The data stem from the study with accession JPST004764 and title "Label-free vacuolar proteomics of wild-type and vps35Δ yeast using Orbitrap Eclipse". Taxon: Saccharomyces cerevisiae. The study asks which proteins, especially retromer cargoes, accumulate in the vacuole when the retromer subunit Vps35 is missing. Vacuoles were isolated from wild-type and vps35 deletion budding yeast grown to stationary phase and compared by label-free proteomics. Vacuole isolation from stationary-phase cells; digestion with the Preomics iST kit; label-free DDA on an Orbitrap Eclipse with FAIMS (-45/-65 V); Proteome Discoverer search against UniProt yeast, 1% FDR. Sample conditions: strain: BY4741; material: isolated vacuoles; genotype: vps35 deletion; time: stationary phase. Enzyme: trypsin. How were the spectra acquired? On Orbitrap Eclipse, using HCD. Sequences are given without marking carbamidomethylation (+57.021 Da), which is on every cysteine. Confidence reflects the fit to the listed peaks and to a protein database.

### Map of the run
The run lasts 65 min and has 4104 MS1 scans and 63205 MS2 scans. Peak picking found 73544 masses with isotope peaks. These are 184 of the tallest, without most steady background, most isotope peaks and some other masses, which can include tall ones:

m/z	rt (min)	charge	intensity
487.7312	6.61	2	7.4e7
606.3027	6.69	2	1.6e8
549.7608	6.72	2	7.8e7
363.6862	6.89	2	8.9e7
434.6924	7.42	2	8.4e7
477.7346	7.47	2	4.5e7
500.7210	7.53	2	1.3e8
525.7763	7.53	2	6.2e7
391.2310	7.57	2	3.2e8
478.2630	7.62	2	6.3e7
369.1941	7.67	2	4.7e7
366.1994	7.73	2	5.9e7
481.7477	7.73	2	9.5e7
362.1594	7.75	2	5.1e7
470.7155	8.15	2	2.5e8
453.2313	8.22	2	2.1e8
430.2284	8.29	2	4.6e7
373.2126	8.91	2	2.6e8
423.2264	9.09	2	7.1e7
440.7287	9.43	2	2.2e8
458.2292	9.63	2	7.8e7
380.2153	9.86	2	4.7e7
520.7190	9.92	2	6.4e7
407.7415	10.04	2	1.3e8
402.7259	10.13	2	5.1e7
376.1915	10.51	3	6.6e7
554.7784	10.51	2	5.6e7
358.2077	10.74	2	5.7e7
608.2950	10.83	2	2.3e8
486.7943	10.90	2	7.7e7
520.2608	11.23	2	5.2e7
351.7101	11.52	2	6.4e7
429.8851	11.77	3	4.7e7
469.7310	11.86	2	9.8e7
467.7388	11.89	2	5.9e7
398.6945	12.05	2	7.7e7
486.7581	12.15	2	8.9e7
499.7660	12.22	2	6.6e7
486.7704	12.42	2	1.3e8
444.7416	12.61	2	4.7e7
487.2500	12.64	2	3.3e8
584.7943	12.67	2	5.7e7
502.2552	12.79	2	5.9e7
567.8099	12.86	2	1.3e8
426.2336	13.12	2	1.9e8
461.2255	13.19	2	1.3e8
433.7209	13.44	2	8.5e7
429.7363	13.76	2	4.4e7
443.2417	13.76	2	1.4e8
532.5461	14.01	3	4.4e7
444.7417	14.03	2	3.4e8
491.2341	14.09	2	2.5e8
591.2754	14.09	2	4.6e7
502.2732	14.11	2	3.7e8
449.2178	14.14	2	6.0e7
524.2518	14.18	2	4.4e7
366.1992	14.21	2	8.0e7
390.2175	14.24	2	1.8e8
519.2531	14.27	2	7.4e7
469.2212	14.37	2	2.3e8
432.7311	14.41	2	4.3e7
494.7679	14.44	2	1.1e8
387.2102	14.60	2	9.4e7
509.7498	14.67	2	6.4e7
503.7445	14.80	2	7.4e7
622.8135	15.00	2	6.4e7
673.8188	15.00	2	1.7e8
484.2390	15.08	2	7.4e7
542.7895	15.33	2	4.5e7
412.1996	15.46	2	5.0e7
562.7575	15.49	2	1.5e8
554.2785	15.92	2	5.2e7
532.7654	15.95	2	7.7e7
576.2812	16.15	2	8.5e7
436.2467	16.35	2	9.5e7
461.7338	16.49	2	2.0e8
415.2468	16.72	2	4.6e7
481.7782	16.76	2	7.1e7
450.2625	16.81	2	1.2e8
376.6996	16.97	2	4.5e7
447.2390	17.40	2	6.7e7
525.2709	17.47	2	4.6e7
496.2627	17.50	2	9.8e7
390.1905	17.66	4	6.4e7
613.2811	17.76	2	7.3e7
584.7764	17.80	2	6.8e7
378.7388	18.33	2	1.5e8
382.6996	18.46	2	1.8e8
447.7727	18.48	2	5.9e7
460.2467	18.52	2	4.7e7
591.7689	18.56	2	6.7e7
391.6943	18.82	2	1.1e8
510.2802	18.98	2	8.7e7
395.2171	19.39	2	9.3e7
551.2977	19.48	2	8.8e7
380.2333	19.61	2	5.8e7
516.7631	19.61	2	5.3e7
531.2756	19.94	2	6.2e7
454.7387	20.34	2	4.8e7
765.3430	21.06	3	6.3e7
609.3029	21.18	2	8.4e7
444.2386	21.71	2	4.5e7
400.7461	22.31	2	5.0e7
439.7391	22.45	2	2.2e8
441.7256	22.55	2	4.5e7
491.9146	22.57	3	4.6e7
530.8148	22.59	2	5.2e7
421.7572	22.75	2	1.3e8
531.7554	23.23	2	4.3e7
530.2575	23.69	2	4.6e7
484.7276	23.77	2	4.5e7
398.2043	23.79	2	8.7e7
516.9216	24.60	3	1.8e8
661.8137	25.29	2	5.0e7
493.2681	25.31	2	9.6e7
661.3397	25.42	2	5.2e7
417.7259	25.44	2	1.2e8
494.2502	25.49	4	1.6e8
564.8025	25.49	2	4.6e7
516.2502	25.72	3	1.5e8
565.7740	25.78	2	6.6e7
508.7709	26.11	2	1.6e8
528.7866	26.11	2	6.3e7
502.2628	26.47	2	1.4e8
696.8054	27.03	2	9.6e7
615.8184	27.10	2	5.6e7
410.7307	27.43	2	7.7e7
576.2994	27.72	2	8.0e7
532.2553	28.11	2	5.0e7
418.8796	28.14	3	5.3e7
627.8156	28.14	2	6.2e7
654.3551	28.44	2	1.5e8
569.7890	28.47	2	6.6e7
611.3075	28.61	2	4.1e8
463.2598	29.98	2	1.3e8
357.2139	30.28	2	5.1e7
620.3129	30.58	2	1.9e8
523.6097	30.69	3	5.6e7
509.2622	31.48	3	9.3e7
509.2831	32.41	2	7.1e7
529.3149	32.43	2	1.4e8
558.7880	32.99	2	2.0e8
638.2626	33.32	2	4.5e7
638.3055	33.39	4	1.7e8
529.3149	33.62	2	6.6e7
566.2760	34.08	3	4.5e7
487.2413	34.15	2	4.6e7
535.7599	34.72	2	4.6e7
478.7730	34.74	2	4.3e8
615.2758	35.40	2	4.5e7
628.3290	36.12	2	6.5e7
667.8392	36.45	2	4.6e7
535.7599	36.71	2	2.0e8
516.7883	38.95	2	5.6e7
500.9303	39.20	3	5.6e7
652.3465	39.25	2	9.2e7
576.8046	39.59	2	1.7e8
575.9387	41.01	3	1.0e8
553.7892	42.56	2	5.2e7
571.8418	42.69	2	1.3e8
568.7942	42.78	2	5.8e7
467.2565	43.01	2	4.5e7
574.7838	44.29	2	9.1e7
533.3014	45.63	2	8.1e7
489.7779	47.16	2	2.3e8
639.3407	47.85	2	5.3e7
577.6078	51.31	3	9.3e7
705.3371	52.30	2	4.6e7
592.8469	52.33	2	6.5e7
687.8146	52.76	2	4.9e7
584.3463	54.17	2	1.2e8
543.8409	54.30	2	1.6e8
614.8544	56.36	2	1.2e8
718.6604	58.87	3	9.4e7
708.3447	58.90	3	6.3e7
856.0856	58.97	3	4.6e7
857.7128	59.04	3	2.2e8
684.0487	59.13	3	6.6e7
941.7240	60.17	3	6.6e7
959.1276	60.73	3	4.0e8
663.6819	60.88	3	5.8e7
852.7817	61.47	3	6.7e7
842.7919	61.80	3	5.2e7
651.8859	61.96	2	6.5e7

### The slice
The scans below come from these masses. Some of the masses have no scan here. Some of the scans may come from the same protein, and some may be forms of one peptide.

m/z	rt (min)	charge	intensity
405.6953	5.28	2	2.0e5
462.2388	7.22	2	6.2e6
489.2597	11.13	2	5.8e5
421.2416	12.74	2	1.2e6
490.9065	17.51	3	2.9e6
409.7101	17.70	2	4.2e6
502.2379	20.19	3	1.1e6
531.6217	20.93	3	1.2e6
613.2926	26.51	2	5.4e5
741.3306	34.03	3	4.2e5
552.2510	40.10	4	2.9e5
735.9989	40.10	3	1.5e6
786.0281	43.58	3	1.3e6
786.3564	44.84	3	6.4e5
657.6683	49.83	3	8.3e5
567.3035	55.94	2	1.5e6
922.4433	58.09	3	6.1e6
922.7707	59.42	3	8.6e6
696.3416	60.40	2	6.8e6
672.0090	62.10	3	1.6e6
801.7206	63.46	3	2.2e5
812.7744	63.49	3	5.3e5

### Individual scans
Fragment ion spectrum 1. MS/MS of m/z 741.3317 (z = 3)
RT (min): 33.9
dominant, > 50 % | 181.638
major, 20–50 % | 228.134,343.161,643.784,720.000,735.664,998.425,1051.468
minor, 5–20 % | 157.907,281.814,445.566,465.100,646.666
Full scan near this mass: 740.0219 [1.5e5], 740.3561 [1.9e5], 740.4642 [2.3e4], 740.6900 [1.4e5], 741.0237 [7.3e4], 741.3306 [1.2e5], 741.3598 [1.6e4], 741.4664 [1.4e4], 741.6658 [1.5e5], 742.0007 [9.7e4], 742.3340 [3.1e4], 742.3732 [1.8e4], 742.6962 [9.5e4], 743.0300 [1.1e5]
Assignments:
y9	1051.468
b2 +LN	228.134
b3 +D	343.161
b11(2+)	643.784
precursor-CH4SO(3+)	720.000
precursor-NH3(3+)	735.664
Proposed sequence: LNDLKDDGHYDWM[Oxidation]DLNGGK
Confidence in the match: uncertain, 60%
Next best: another sequence or form (uncertain, 40%)
From: Casein kinase I homolog 3 (YCK3, P39962), if the peptide is right

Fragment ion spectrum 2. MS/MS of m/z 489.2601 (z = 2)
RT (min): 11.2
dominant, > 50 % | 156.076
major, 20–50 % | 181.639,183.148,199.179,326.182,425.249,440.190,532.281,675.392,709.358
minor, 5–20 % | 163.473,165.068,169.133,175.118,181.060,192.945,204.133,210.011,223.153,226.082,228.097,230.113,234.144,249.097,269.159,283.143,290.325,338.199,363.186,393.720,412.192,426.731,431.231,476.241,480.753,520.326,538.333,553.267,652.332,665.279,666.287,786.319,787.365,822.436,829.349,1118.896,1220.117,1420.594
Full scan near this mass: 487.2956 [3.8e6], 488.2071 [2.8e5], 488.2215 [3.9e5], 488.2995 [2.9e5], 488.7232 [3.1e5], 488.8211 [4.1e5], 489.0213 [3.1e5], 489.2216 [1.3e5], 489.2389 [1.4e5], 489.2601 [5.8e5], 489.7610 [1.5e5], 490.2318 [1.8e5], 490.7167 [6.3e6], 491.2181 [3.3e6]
Assignments:
y1 +H	156.076
y2 +I	269.159
y3 +G	326.182
y4 +V	425.249
y5 +I	538.333
y6 +H	675.392
y6(2+)	338.199
b4	440.190
b5 +I	553.267
b6 +V	652.332
b7 +G	709.358
b8 +I	822.436
y7-NH3(2+)	393.720
a4	412.192
precursor-NH3(2+)	480.753
Proposed sequence: SSQHIVGIH
Confidence in the match: secure, 99%
From: Casein kinase I homolog 3 (YCK3, P39962)

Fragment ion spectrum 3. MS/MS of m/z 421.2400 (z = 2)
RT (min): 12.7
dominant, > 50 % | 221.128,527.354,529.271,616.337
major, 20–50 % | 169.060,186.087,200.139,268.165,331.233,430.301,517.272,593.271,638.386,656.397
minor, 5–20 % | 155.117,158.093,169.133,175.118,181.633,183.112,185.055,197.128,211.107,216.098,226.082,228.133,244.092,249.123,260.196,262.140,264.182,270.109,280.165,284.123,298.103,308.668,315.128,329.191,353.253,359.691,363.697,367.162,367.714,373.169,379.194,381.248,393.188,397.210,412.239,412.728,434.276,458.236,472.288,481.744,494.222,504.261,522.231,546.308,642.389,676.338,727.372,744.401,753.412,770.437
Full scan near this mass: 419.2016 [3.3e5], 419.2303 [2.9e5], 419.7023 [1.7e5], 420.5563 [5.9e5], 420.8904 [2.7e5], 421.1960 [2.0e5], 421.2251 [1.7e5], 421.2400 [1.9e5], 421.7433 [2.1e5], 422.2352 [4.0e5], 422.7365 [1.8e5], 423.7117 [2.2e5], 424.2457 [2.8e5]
Assignments:
y2 +IK	260.196
y3 +A	331.233
y4 +V	430.301
y5 +P	527.354
y5(2+)	264.182
y6 +E	656.397
y7 +N	770.437
b2 +AN	186.087
b3 +E	315.128
y6-H2O	638.386
y7-NH3	753.412
b2-NH3	169.060
b3-NH3	298.103
b5-NH3	494.222
a2	158.093
precursor-H2O(2+)	412.239
precursor-NH3(2+)	412.728
internal-PVA	268.165
internal-PVAI	381.248
internal-EPVA	397.210
Proposed sequence: ANEPVAIK
Confidence in the match: secure, 99%
From: Casein kinase I homolog 3 (YCK3, P39962)

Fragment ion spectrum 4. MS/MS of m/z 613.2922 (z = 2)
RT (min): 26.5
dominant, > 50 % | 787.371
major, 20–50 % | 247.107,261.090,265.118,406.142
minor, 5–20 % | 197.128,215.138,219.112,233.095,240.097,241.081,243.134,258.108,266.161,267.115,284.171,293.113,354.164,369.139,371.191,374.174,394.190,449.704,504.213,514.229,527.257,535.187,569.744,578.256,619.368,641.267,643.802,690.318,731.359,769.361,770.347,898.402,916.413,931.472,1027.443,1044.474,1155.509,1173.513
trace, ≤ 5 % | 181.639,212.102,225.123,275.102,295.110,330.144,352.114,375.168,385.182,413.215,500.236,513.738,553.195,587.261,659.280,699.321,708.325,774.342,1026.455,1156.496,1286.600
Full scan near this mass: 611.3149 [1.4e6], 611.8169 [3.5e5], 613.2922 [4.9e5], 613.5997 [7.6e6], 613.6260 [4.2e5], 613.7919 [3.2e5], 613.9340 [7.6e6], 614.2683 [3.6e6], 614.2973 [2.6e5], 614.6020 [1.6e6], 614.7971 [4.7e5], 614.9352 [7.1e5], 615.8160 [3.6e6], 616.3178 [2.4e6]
Assignments:
y6	731.359
y8 +SI	931.472
b2 +YM	295.110
a2	267.115
Proposed sequence: YMSINTHFGR
Confidence in the match: uncertain, 60%
Next best: another sequence or form (uncertain, 40%)
From: Casein kinase I homolog 3 (YCK3, P39962), if the peptide is right
Likely co-fragmented peptide: EYMEIEQEPYNEHK/3 at m/z 613.60, with y2 284.171, b2 293.113, y3 413.215, y4 527.257, b4 553.195, y5 690.318, y6 787.371, y7 916.413, y8 1044.474, y9 1173.513, y10 1286.600

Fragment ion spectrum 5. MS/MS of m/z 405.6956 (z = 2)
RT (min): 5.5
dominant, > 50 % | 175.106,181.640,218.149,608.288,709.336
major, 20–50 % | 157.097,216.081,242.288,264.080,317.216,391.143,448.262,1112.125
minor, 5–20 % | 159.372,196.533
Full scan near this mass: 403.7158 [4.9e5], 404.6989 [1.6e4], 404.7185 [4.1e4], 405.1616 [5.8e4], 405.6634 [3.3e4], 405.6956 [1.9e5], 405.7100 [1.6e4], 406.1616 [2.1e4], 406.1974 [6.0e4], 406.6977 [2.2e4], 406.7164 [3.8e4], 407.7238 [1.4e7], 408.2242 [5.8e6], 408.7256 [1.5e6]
Assignments:
y2 +AK	218.149
y3 +V	317.216
y4 +M	448.262
y5 +C	608.288
y6 +T	709.336
a2	175.106
internal-CMV	391.143
Proposed sequence: TTCMVAK
Confidence in the match: secure, 99%
From: Casein kinase I homolog 3 (YCK3, P39962)

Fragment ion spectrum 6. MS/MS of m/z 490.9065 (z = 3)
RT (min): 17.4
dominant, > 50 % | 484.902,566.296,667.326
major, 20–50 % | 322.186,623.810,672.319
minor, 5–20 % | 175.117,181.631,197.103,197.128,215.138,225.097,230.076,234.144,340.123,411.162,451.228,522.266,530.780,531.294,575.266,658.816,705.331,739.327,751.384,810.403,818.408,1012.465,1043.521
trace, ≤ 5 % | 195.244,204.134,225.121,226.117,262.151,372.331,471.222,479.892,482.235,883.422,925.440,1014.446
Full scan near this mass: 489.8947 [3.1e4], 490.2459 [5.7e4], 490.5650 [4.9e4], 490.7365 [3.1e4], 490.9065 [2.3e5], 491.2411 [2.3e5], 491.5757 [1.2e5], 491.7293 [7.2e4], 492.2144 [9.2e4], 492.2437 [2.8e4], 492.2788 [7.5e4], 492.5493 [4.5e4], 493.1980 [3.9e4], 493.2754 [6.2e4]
Assignments:
y1 +R	175.117
y2 +F	322.186
y3 +E	451.228
y3(2+)	226.117
y8(2+)	530.780
y9(2+) +A	566.296
y10(2+) +D	623.810
y11(2+) +S	667.326
b2 +HS	225.097
b3 +D	340.123
b4 +A	411.162
b10(2+)	575.266
y5-NH3	705.331
y6-NH3	818.408
y8-NH3	1043.521
y8-NH3(2+)	522.266
y11-NH3(2+)	658.816
a2	197.103
precursor-H2O(3+)	484.902
Proposed sequence: HSDAPQLRDEFR
Confidence in the match: secure, 99%
From: Casein kinase I homolog 3 (YCK3, P39962)

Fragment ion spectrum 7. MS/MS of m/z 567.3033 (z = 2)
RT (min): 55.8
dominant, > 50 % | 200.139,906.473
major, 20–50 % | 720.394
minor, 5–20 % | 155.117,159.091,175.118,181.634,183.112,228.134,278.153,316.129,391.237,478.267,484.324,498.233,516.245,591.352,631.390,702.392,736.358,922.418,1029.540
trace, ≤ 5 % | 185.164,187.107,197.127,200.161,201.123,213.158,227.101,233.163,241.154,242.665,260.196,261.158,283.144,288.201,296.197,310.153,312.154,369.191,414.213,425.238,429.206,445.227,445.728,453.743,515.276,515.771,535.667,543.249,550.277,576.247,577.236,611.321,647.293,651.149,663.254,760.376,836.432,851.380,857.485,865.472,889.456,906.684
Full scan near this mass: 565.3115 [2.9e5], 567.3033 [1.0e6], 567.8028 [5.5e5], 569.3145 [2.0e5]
Assignments:
y2 +MK	278.153
y3 +L	391.237
y4 +S	478.267
y5 +L	591.352
y6 +E	720.394
y7 +W	906.473
y7(2+)	453.743
b2 +NI	228.134
b3 +W	414.213
y7-NH3(2+)	445.227
a2	200.139
internal-LS-H2O	183.112
internal-LS	201.123
internal-WE	316.129
internal-WELS	516.245
immonium W	159.091
y7-NH3(2+) isotope	445.728
Proposed sequence: NIWELSLMK
Confidence in the match: secure, 99%
From: Endoplasmic oxidoreductin-1 (ERO1, Q03103)

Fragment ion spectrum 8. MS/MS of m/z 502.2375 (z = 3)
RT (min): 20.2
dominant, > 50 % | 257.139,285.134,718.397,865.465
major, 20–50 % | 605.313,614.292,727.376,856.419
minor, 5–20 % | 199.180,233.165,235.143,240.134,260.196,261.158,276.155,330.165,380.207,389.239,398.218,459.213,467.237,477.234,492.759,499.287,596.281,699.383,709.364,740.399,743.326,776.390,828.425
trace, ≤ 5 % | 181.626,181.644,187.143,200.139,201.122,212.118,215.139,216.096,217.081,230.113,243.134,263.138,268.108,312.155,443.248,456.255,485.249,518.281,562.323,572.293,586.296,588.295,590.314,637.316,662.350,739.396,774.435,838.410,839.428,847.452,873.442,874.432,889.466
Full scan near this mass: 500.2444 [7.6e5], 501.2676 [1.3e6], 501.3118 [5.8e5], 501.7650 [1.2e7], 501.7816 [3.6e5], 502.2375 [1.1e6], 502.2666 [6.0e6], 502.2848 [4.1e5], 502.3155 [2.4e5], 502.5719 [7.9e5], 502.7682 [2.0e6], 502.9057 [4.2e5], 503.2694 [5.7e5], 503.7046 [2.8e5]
Assignments:
y2 +LK	260.196
y5 +FDD	637.316
y7 +HV	873.442
b2 +TN	216.096
y7-NH3	856.419
Proposed sequence: TNNSQSHVFDDLK
Confidence in the match: probable, 90%
From: Endoplasmic oxidoreductin-1 (ERO1, Q03103)

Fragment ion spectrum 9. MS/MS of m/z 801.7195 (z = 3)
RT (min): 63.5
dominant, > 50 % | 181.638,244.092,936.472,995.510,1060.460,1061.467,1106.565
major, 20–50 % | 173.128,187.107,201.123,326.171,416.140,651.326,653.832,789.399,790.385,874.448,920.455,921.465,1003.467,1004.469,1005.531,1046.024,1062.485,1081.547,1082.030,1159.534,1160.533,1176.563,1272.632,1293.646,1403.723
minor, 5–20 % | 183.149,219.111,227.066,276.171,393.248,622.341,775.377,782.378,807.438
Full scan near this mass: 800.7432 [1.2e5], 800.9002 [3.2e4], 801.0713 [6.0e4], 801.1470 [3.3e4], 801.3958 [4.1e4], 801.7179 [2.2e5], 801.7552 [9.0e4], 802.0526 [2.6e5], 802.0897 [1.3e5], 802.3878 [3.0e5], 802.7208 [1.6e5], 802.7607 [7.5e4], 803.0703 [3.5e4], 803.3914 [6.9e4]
Assignments:
y3 +FVK	393.248
y5 +EE	651.326
y5(2+)	326.171
y6 +M	782.378
y8 +DY	1060.460
y9 +V	1159.534
y10 +L	1272.632
b2 +FK	276.171
b7	775.377
b8 +V	874.448
b9 +E	1003.467
b9 isotope	1004.469
y8 isotope	1061.467
y9 isotope	1160.533
Proposed sequence: FKAPDESVEQLVDYMEEFVK
Confidence in the match: secure, 99%
From: Glycogen [starch] synthase isoform 2 (GSY2, P27472)

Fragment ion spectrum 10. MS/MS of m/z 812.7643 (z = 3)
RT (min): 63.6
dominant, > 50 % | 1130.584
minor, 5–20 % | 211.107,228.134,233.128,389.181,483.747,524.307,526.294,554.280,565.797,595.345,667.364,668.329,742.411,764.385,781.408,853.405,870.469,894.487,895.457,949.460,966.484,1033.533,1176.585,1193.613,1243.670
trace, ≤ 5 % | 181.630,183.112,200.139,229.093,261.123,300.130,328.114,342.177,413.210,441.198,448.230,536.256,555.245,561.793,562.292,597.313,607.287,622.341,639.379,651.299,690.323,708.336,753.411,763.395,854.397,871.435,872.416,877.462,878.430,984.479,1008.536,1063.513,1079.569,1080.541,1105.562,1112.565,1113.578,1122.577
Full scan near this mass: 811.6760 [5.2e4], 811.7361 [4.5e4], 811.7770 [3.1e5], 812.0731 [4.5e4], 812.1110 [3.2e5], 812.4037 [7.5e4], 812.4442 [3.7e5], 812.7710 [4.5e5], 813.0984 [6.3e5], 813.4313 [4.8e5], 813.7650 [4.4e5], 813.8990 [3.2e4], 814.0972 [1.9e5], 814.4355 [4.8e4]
Assignments:
y4	524.307
y5 +A	595.345
y6 +F	742.411
y7 +Q	870.469
y8 +Y	1033.533
y9 +P	1130.584
y9(2+)	565.797
y10 +I	1243.670
y10(2+)	622.341
b2 +LN	228.134
b5 +PDD	555.245
b6 +L	668.329
b7 +L	781.408
b8 +L	894.487
b9 +N	1008.536
b10 +N	1122.577
b11 +A	1193.613
b2-NH3	211.107
b6-NH3	651.299
b7-H2O	763.395
b7-NH3	764.385
b8-NH3	877.462
b11-NH3	1176.585
a2	200.139
a7	753.411
internal-NN	229.093
internal-PY-CO	233.128
internal-PY	261.123
internal-NNA	300.130
internal-PDD	328.114
internal-LNN	342.177
internal-PYQ	389.181
internal-PDDL	441.198
internal-PDDLL	554.280
internal-PYQFA	607.287
internal-PDDLLL	667.364
internal-PYQFAT	708.336
Proposed sequence: LNPDDLLLNNAIPYQFATYLK
Confidence in the match: secure, 99%
From: Casein kinase I homolog 3 (YCK3, P39962)

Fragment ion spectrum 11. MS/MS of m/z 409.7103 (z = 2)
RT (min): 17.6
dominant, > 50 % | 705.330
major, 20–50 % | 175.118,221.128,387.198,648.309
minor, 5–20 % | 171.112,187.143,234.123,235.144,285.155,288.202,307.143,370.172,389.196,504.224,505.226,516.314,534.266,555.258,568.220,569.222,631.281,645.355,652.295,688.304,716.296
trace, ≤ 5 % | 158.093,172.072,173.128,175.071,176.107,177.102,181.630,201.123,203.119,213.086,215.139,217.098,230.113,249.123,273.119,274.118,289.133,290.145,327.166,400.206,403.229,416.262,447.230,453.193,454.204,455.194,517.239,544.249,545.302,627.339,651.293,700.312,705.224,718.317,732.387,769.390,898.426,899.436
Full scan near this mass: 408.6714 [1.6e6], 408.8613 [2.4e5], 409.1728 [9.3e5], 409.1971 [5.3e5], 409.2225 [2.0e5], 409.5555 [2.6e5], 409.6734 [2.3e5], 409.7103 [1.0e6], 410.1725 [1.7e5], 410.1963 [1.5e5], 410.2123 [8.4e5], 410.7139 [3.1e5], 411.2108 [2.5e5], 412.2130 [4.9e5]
Assignments:
y1 +R	175.118
y2 +D	290.145
y3 +P	387.198
y4 +F	534.266
y5 +N	648.309
y6 +G	705.330
b2 +IG	171.112
b3 +N	285.155
y1-NH3	158.093
y2-NH3	273.119
y3-NH3	370.172
y4-NH3	517.239
y5-NH3	631.281
y6-NH3	688.304
internal-GN	172.072
internal-PD	213.086
Proposed sequence: IGNFPDR
Confidence in the match: secure, 99%
From: Endoplasmic oxidoreductin-1 (ERO1, Q03103)

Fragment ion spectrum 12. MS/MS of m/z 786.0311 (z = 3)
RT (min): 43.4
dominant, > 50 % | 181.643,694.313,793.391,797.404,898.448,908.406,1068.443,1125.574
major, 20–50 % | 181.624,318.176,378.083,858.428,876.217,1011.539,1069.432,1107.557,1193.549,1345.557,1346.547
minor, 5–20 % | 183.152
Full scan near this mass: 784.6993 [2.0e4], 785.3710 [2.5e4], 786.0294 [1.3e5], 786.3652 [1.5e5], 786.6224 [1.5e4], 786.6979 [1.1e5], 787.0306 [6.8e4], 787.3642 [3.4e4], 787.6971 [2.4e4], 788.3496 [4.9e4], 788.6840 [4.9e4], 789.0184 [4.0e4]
Assignments:
y3 +NGK	318.176
y6 +NDF	694.313
y7 +V	793.391
y8 +D	908.406
y9 +C	1068.443
y11 +NY	1345.557
b7	797.404
b8 +T	898.448
b9 +I	1011.539
b10 +N	1125.574
b10-H2O	1107.557
Proposed sequence: KPVDIEDTINYCDVNDFNGK
Confidence in the match: probable, 90%
From: Endoplasmic oxidoreductin-1 (ERO1, Q03103)

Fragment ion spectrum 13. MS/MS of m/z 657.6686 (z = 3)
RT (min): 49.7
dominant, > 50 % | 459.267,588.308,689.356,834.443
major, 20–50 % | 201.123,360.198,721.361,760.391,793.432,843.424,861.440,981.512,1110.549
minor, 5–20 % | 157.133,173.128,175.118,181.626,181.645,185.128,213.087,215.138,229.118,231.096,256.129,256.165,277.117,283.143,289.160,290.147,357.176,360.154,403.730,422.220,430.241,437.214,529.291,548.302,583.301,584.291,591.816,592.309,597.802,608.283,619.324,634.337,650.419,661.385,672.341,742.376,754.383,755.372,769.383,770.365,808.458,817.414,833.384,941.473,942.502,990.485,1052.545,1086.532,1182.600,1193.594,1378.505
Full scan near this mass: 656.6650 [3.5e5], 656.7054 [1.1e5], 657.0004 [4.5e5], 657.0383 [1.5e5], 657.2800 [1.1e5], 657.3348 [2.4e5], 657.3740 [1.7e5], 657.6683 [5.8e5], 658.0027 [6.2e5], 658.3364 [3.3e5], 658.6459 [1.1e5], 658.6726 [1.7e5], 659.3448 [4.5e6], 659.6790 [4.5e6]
Assignments:
y1 +R	175.118
y2 +N	289.160
y3 +A	360.198
y4 +V	459.267
y5 +E	588.308
y6 +T	689.356
y7 +A	760.391
y8 +T	861.440
y9 +E	990.485
y16(3+)	619.324
b2 +DL	229.118
b3 +Q	357.176
b5 +NH	608.283
b6 +L	721.361
b7 +L	834.443
b8 +F	981.512
b9 +E	1110.549
y7-H2O	742.376
y8-H2O	843.424
y8-H2O(2+)	422.220
b7-NH3	817.414
b10-H2O	1193.594
a2	201.123
internal-ET-H2O	213.087
internal-ET	231.096
internal-FE	277.117
Proposed sequence: DLQNHLLFETATEVANR
Confidence in the match: secure, 99%
From: Glycogen [starch] synthase isoform 2 (GSY2, P27472)

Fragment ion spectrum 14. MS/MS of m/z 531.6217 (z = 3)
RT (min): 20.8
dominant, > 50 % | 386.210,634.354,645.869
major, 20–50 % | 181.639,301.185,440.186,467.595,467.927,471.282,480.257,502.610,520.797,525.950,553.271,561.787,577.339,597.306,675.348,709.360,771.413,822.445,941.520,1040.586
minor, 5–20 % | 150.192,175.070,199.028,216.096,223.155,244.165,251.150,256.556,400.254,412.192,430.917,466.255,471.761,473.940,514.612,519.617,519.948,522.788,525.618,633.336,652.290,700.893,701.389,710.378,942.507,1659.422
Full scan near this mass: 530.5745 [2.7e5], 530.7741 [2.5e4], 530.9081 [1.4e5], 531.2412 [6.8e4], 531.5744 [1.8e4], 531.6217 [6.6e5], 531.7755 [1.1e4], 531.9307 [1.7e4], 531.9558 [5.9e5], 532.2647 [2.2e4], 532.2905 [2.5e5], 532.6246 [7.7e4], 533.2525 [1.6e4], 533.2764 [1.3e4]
Relative to scan 2, the neutral mass is about 615.34 Da heavier. Shared peaks include that scan's b4, b5, b7 and b8. Shifted by that mass, divided by the ion's charge: that scan's y1 to 771.413 (y7 here), y3 to 941.520 (y9 here), y4 to 1040.586 (y10 here), y6(2+) to 645.869 (y12(2+) here).
Assignments:
y2 +PK	244.165
y3 +G	301.185
y4 +V	400.254
y6 +YA	634.354
y7 +H	771.413
y7(2+)	386.210
y9 +GI	941.520
y10 +V	1040.586
y10(2+)	520.797
y11(2+) +I	577.339
y12(2+) +H	645.869
y12(3+)	430.917
y14(3+) +SQ	502.610
b2 +SS	175.070
b4 +QH	440.186
b5 +I	553.271
b7 +VG	709.360
b8 +I	822.445
b9(2+) +H	480.257
b10(2+) +Y	561.787
b11(2+) +A	597.306
b13(2+) +VG	675.348
y13-NH3(2+)	701.389
a4	412.192
precursor-H2O(3+)	525.618
precursor-NH3(3+)	525.950
internal-SQ	216.096
internal-HI-CO	223.155
internal-HI	251.150
Proposed sequence: SSQHIVGIHYAVGPK
Confidence in the match: secure, 99%
From: Casein kinase I homolog 3 (YCK3, P39962)

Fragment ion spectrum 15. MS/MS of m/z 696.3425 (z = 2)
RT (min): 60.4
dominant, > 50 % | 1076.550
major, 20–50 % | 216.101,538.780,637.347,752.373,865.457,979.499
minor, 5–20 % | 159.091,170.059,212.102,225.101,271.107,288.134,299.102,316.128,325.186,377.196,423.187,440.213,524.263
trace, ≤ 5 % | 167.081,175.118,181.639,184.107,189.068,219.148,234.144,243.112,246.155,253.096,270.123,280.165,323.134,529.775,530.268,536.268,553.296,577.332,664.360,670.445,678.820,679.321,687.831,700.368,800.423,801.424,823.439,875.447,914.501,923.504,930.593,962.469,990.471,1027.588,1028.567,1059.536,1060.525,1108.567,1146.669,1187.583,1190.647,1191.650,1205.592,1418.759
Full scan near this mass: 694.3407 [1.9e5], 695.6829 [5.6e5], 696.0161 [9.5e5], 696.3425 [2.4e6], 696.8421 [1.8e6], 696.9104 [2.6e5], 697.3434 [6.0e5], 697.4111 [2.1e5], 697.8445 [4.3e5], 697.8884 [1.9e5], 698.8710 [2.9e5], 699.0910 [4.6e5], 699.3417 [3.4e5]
Assignments:
y1 +R	175.118
y2 +A	246.155
y3 +M	377.196
y4 +F	524.263
y5 +L	637.347
y6 +D	752.373
y7 +L	865.457
y8 +N	979.499
y9 +P	1076.550
y9(2+)	538.780
y10 +E	1205.592
b2 +WE	316.128
y8-NH3	962.469
y9-H2O(2+)	529.775
y9-NH3(2+)	530.268
y10-H2O	1187.583
a2	288.134
precursor-NH3(2+)	687.831
internal-PN-CO	184.107
internal-PN	212.102
internal-PNL	325.186
internal-PNLD	440.213
internal-PNLDL	553.296
internal-PNLDLF	700.368
immonium W	159.091
Proposed sequence: WEPNLDLFMAR
Confidence in the match: secure, 99%
From: Endoplasmic oxidoreductin-1 (ERO1, Q03103)

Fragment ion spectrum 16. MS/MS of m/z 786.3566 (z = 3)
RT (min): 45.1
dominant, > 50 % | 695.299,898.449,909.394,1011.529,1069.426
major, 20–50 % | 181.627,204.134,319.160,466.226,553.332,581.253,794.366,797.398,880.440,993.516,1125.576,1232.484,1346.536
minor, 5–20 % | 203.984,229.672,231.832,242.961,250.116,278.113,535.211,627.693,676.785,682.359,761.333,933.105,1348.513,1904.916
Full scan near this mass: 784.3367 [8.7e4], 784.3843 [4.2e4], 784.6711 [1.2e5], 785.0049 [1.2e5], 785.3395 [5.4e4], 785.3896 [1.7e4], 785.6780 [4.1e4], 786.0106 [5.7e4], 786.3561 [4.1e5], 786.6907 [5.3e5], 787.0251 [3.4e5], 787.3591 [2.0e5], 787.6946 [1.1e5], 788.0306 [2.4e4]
Against scan 12, this peptide measures about 0.98 Da heavier. Shared peaks include that scan's b7, b8, b9 and b10. Shifted by that mass: scan 12's y3 to 319.160, y6 to 695.299, y7 to 794.366, y8 to 909.394, y9 to 1069.426.
Assignments:
y2 +GK	204.134
y3 +N[Deamidated]	319.160
y4 +F	466.226
y5 +D	581.253
y6 +N	695.299
y7 +V	794.366
y8 +D	909.394
y9 +C	1069.426
y9(2+)	535.211
y10 +Y	1232.484
y11 +N	1346.536
b5	553.332
b7 +ED	797.398
b8 +T	898.449
b9 +I	1011.529
b10 +N	1125.576
b8-H2O	880.440
b9-H2O	993.516
internal-NY-CO	250.116
internal-NY	278.113
Proposed sequence: KPVDIEDTINYCDVNDFN[Deamidated]GK
Confidence in the match: secure, 99%
From: Endoplasmic oxidoreductin-1 (ERO1, Q03103)

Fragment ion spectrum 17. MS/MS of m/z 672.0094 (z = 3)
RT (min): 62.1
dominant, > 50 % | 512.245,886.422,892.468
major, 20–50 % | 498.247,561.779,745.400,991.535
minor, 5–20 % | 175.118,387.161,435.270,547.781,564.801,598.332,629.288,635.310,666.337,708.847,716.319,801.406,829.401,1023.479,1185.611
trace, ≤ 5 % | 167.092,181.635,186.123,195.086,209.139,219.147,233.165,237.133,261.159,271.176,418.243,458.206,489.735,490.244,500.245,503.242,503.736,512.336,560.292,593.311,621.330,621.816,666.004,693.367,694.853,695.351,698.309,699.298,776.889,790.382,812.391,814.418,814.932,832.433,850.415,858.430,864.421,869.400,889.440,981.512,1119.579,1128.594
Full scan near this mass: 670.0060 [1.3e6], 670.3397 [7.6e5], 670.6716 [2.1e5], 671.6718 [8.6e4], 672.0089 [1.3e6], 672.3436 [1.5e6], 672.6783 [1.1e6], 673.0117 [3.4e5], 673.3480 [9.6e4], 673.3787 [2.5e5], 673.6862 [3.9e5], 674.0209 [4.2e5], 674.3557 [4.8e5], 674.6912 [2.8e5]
Assignments:
y1 +R	175.118
y3 +FL	435.270
y4 +Y	598.332
y5 +F	745.400
y6 +F	892.468
y7 +V	991.535
y8 +H	1128.594
y8(2+)	564.801
y9 +G	1185.611
y9(2+)	593.311
y11(2+) +SL	693.367
b3 +RDD	387.161
b4 +L	500.245
b5 +E	629.288
b6 +S	716.319
b7 +L	829.401
b8 +G	886.422
b9 +H	1023.479
b9(2+)	512.245
b10(2+) +V	561.779
b11(2+) +F	635.310
b12(2+) +F	708.847
b13(2+) +Y	790.382
y2-NH3	271.176
y3-NH3	418.243
b6-H2O	698.309
b6-NH3	699.298
b8-NH3	869.400
b9-H2O(2+)	503.242
b9-NH3(2+)	503.736
a7	801.406
a8	858.430
precursor-H2O(3+)	666.004
precursor-NH3(3+)	666.337
internal-GH-CO	167.092
internal-GH	195.086
internal-HV-CO	209.139
internal-FL-CO	233.165
internal-HV	237.133
internal-FL	261.159
internal-FFY	458.206
Proposed sequence: RDDLESLGHVFFYFLR
Confidence in the match: secure, 99%
From: Casein kinase I homolog 3 (YCK3, P39962)

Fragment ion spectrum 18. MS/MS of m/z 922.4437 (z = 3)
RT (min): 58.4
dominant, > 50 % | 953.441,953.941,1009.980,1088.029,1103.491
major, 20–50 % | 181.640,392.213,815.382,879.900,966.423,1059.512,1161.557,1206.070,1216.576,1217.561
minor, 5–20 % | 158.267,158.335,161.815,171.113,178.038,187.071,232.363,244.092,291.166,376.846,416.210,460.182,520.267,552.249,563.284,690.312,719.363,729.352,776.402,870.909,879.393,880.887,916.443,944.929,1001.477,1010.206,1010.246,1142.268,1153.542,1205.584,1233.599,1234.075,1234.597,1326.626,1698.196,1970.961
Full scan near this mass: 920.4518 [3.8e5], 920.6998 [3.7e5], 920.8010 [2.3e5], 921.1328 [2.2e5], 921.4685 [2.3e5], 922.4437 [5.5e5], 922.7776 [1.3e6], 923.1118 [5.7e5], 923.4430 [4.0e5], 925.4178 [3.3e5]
Assignments:
y3 +GSK	291.166
y4 +T	392.213
y5 +Q	520.267
y7 +QA	719.363
y8 +C	879.393
y9 +S	966.423
y10 +H	1103.491
y10(2+)	552.249
y11 +L	1216.576
y15(2+)	815.382
y16(2+) +E	879.900
y17(2+) +F	953.441
y18(2+) +I	1009.980
y19(2+) +V	1059.512
y21(2+) +FG	1161.557
y23(2+) +GS	1233.599
y25(2+) +GE	1326.626
b2 +IG	171.113
b20(2+)	1088.029
y16-H2O(2+)	870.909
y17-NH3(2+)	944.929
y18-NH3(2+)	1001.477
b8-H2O	729.352
precursor-H2O(3+)	916.443
internal-GE	187.071
internal-EN	244.092
y17(2+) isotope	953.941
Proposed sequence: IGEGSFGVIFEGENILHSCQAQTGSK
Confidence in the match: secure, 99%
From: Casein kinase I homolog 3 (YCK3, P39962)

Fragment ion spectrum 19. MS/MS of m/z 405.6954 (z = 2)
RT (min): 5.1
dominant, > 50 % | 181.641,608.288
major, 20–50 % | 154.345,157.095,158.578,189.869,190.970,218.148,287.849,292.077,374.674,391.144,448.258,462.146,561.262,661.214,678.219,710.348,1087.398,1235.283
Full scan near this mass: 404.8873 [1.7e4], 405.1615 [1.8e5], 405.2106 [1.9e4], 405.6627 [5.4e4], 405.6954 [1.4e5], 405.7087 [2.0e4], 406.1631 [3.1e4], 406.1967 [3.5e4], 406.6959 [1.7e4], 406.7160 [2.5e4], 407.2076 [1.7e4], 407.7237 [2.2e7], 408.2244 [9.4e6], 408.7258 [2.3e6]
Same precursor as scan 5 and at about the same time. Recurring here: that scan's y2, y4 and y5.
Assignments:
y2 +AK	218.148
y4 +MV	448.258
y5 +C	608.288
internal-CMV	391.144
Proposed sequence: TTCMVAK
Confidence in the match: probable, 95%
From: Casein kinase I homolog 3 (YCK3, P39962)

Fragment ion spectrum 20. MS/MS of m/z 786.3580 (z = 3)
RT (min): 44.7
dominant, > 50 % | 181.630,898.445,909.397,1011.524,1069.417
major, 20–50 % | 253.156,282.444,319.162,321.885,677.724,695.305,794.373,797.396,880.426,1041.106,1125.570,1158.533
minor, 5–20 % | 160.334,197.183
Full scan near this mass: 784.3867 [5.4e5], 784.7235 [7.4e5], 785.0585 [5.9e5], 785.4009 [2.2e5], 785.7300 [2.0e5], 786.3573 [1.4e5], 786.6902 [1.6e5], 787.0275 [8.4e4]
The same precursor as scan 16 and at about the same time. Shared peaks include that scan's b8, b9, b10, y3, y6, y7, y8 and y9.
Assignments:
y3 +N[Deamidated]GK	319.162
y6 +NDF	695.305
y7 +V	794.373
y8 +D	909.397
y9 +C	1069.417
b7	797.396
b8 +T	898.445
b9 +I	1011.524
b10 +N	1125.570
b8-H2O	880.426
Proposed sequence: KPVDIEDTINYCDVNDFN[Deamidated]GK
Confidence in the match: favoured, 80%
Next best: KPVDIEDTINYCDVN[Deamidated]DFNGK (outside chance, 5%); another sequence or form (outside chance, 15%)
These differ only in where the modification sits.
From: Endoplasmic oxidoreductin-1 (ERO1, Q03103)

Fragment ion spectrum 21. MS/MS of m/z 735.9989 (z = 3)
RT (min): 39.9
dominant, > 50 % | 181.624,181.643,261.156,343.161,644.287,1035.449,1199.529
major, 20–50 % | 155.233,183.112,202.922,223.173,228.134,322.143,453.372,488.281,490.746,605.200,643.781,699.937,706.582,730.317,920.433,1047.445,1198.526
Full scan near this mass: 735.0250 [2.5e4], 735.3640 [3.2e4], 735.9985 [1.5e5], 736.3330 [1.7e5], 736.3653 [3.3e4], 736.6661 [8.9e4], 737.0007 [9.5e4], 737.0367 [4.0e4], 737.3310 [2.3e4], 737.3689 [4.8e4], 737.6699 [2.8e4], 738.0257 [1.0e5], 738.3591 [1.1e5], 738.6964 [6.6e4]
Assignments:
y3 +GGK	261.156
y5 +LN	488.281
y8 +WMD	920.433
y9 +D	1035.449
y10 +Y	1198.526
b2 +LN	228.134
b3 +D	343.161
b11(2+)	643.781
precursor-NH3(3+)	730.317
b11(2+) isotope	644.287
y10 isotope	1199.529
Proposed sequence: LNDLKDDGHYDWMDLNGGK
Confidence in the match: probable, 90%
From: Casein kinase I homolog 3 (YCK3, P39962)

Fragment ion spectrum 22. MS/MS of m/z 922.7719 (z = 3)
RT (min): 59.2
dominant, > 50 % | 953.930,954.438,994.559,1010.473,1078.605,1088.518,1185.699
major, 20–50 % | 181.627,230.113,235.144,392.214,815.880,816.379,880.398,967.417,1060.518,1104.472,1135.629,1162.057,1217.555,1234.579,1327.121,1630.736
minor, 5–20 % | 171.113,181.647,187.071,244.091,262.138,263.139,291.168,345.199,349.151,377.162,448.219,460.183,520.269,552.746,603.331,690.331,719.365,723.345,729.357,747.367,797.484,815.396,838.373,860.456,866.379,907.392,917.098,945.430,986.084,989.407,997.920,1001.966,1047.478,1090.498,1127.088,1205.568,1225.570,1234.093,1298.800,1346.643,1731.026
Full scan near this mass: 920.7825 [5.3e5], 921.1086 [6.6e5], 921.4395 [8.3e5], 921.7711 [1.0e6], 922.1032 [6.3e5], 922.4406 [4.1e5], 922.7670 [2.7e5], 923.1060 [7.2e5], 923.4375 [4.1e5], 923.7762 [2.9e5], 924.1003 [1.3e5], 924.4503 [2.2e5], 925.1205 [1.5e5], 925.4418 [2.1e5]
Relative to scan 18, this peptide measures about 0.98 Da heavier. Recurring here: that scan's b2, y3, y4 and y5. Moved by the same mass, divided by the ion's charge: that scan's b20(2+) to 1088.518, y9 to 967.417, y10 to 1104.472, y10(2+) to 552.746, y11 to 1217.555.
Assignments:
y3 +GSK	291.168
y4 +T	392.214
y5 +Q	520.269
y8 +CQ[Deamidated]A	880.398
y9 +S	967.417
y10 +H	1104.472
y10(2+)	552.746
y11 +L	1217.555
y15	1630.736
y15(2+)	815.880
y17(2+) +FE	953.930
y18(2+) +I	1010.473
y21(2+) +FGV	1162.057
y22(2+) +S	1205.568
y23(2+) +G	1234.093
y25(2+) +GE	1327.121
b2 +IG	171.113
b8	747.367
b9 +I	860.456
b20(2+)	1088.518
y17-NH3(2+)	945.430
y18-NH3(2+)	1001.966
y23-NH3(2+)	1225.570
b8-H2O	729.357
precursor-NH3(3+)	917.098
internal-GE	187.071
internal-QT	230.113
internal-EN	244.091
internal-GSFG	349.151
y15(2+) isotope	816.379
y17(2+) isotope	954.438
Proposed sequence: IGEGSFGVIFEGENILHSCQ[Deamidated]AQTGSK
Confidence in the match: uncertain, 60%
Next best: IGEGSFGVIFEGENILHSCQAQ[Deamidated]TGSK (outside chance, 5%); another sequence or form (outside chance, 35%)
These differ only in where the modification sits.
From: Casein kinase I homolog 3 (YCK3, P39962), if the peptide is right

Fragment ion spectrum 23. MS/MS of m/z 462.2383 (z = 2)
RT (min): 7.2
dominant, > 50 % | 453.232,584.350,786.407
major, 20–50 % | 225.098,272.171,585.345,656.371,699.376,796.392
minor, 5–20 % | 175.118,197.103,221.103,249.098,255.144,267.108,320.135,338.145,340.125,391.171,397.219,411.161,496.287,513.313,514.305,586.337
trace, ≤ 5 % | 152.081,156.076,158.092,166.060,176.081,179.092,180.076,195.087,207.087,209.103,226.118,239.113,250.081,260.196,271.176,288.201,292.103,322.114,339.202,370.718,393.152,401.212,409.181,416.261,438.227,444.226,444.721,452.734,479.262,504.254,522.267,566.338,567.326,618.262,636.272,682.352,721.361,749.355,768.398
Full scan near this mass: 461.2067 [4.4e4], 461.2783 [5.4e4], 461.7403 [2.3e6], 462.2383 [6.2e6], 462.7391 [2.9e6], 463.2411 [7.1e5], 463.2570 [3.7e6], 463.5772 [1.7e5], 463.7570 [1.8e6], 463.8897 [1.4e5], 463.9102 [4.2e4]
Against scan 6, the neutral mass is about 547.24 Da lighter. The peaks in common include that scan's b2, b3, b4 and y1.
Assignments:
y1 +R	175.118
y2 +L	288.201
y3 +Q	416.261
y4 +P	513.313
y5 +A	584.350
y6 +D	699.376
y7 +S	786.407
b2 +HS	225.098
b3 +D	340.125
b4 +A	411.161
b6 +PQ	636.272
b7 +L	749.355
y1-NH3	158.092
y2-NH3	271.176
y4-NH3	496.287
y5-NH3	567.326
y6-NH3	682.352
y7-H2O	768.398
b2-H2O	207.087
b3-H2O	322.114
b4-H2O	393.152
b6-H2O	618.262
a2	197.103
a7	721.361
precursor-H2O(2+)	453.232
internal-PQ	226.118
internal-PQL	339.202
Proposed sequence: HSDAPQLR
Confidence in the match: secure, 99%
From: Casein kinase I homolog 3 (YCK3, P39962)
Likely co-fragmented peptide: EHAALEPR/2 at m/z 461.74, with b2 267.108, y2 272.171, b3 338.145, y3 401.212, b4 409.181, b5 522.267, y6 656.371

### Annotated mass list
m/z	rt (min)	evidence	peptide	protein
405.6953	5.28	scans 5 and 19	TTCMVAK	YCK3
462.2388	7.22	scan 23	HSDAPQLR	YCK3
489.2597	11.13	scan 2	SSQHIVGIH	YCK3
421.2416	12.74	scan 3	ANEPVAIK	YCK3
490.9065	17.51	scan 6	HSDAPQLRDEFR	YCK3
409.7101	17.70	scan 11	IGNFPDR	ERO1
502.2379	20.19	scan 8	TNNSQSHVFDDLK	ERO1
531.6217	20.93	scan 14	SSQHIVGIHYAVGPK	YCK3
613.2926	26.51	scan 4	YMSINTHFGR (uncertain)	YCK3, if the peptide is right
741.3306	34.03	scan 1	LNDLKDDGHYDWM[Oxidation]DLNGGK (uncertain)	YCK3, if the peptide is right
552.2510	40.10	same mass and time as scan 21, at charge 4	LNDLKDDGHYDWMDLNGGK	YCK3
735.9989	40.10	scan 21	LNDLKDDGHYDWMDLNGGK	YCK3
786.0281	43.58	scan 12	KPVDIEDTINYCDVNDFNGK	ERO1
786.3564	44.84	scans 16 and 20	KPVDIEDTINYCDVNDFN[Deamidated]GK	ERO1
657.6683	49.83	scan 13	DLQNHLLFETATEVANR	GSY2
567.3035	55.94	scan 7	NIWELSLMK	ERO1
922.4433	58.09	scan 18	IGEGSFGVIFEGENILHSCQAQTGSK	YCK3
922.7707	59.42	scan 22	IGEGSFGVIFEGENILHSCQ[Deamidated]AQTGSK (uncertain)	YCK3, if the peptide is right
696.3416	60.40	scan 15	WEPNLDLFMAR	ERO1
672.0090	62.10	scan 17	RDDLESLGHVFFYFLR	YCK3
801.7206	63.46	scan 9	FKAPDESVEQLVDYMEEFVK	GSY2
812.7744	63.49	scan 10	LNPDDLLLNNAIPYQFATYLK	YCK3

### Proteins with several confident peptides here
- Scans 2, 3, 5, 6, 10, 14, 17, 18, 19, 21 and 23: 10 peptides of Casein kinase I homolog 3 (YCK3, P39962). These scans cover residues 5-45, 53-60, 65-76, 126-132, 233-248, 275-295 and 321-339 of its 524 residues. Scans 1, 4 and 22 may belong here too.
- Scans 7, 8, 11, 12, 15, 16 and 20: 5 peptides of Endoplasmic oxidoreductin-1 (ERO1, Q03103). These scans cover residues 155-174, 250-267, 467-479 and 525-533 of its 563 residues.
- Scans 9 and 13: 2 peptides of Glycogen [starch] synthase isoform 2 (GSY2, P27472). These scans cover residues 4-20 and 558-577 of its 705 residues.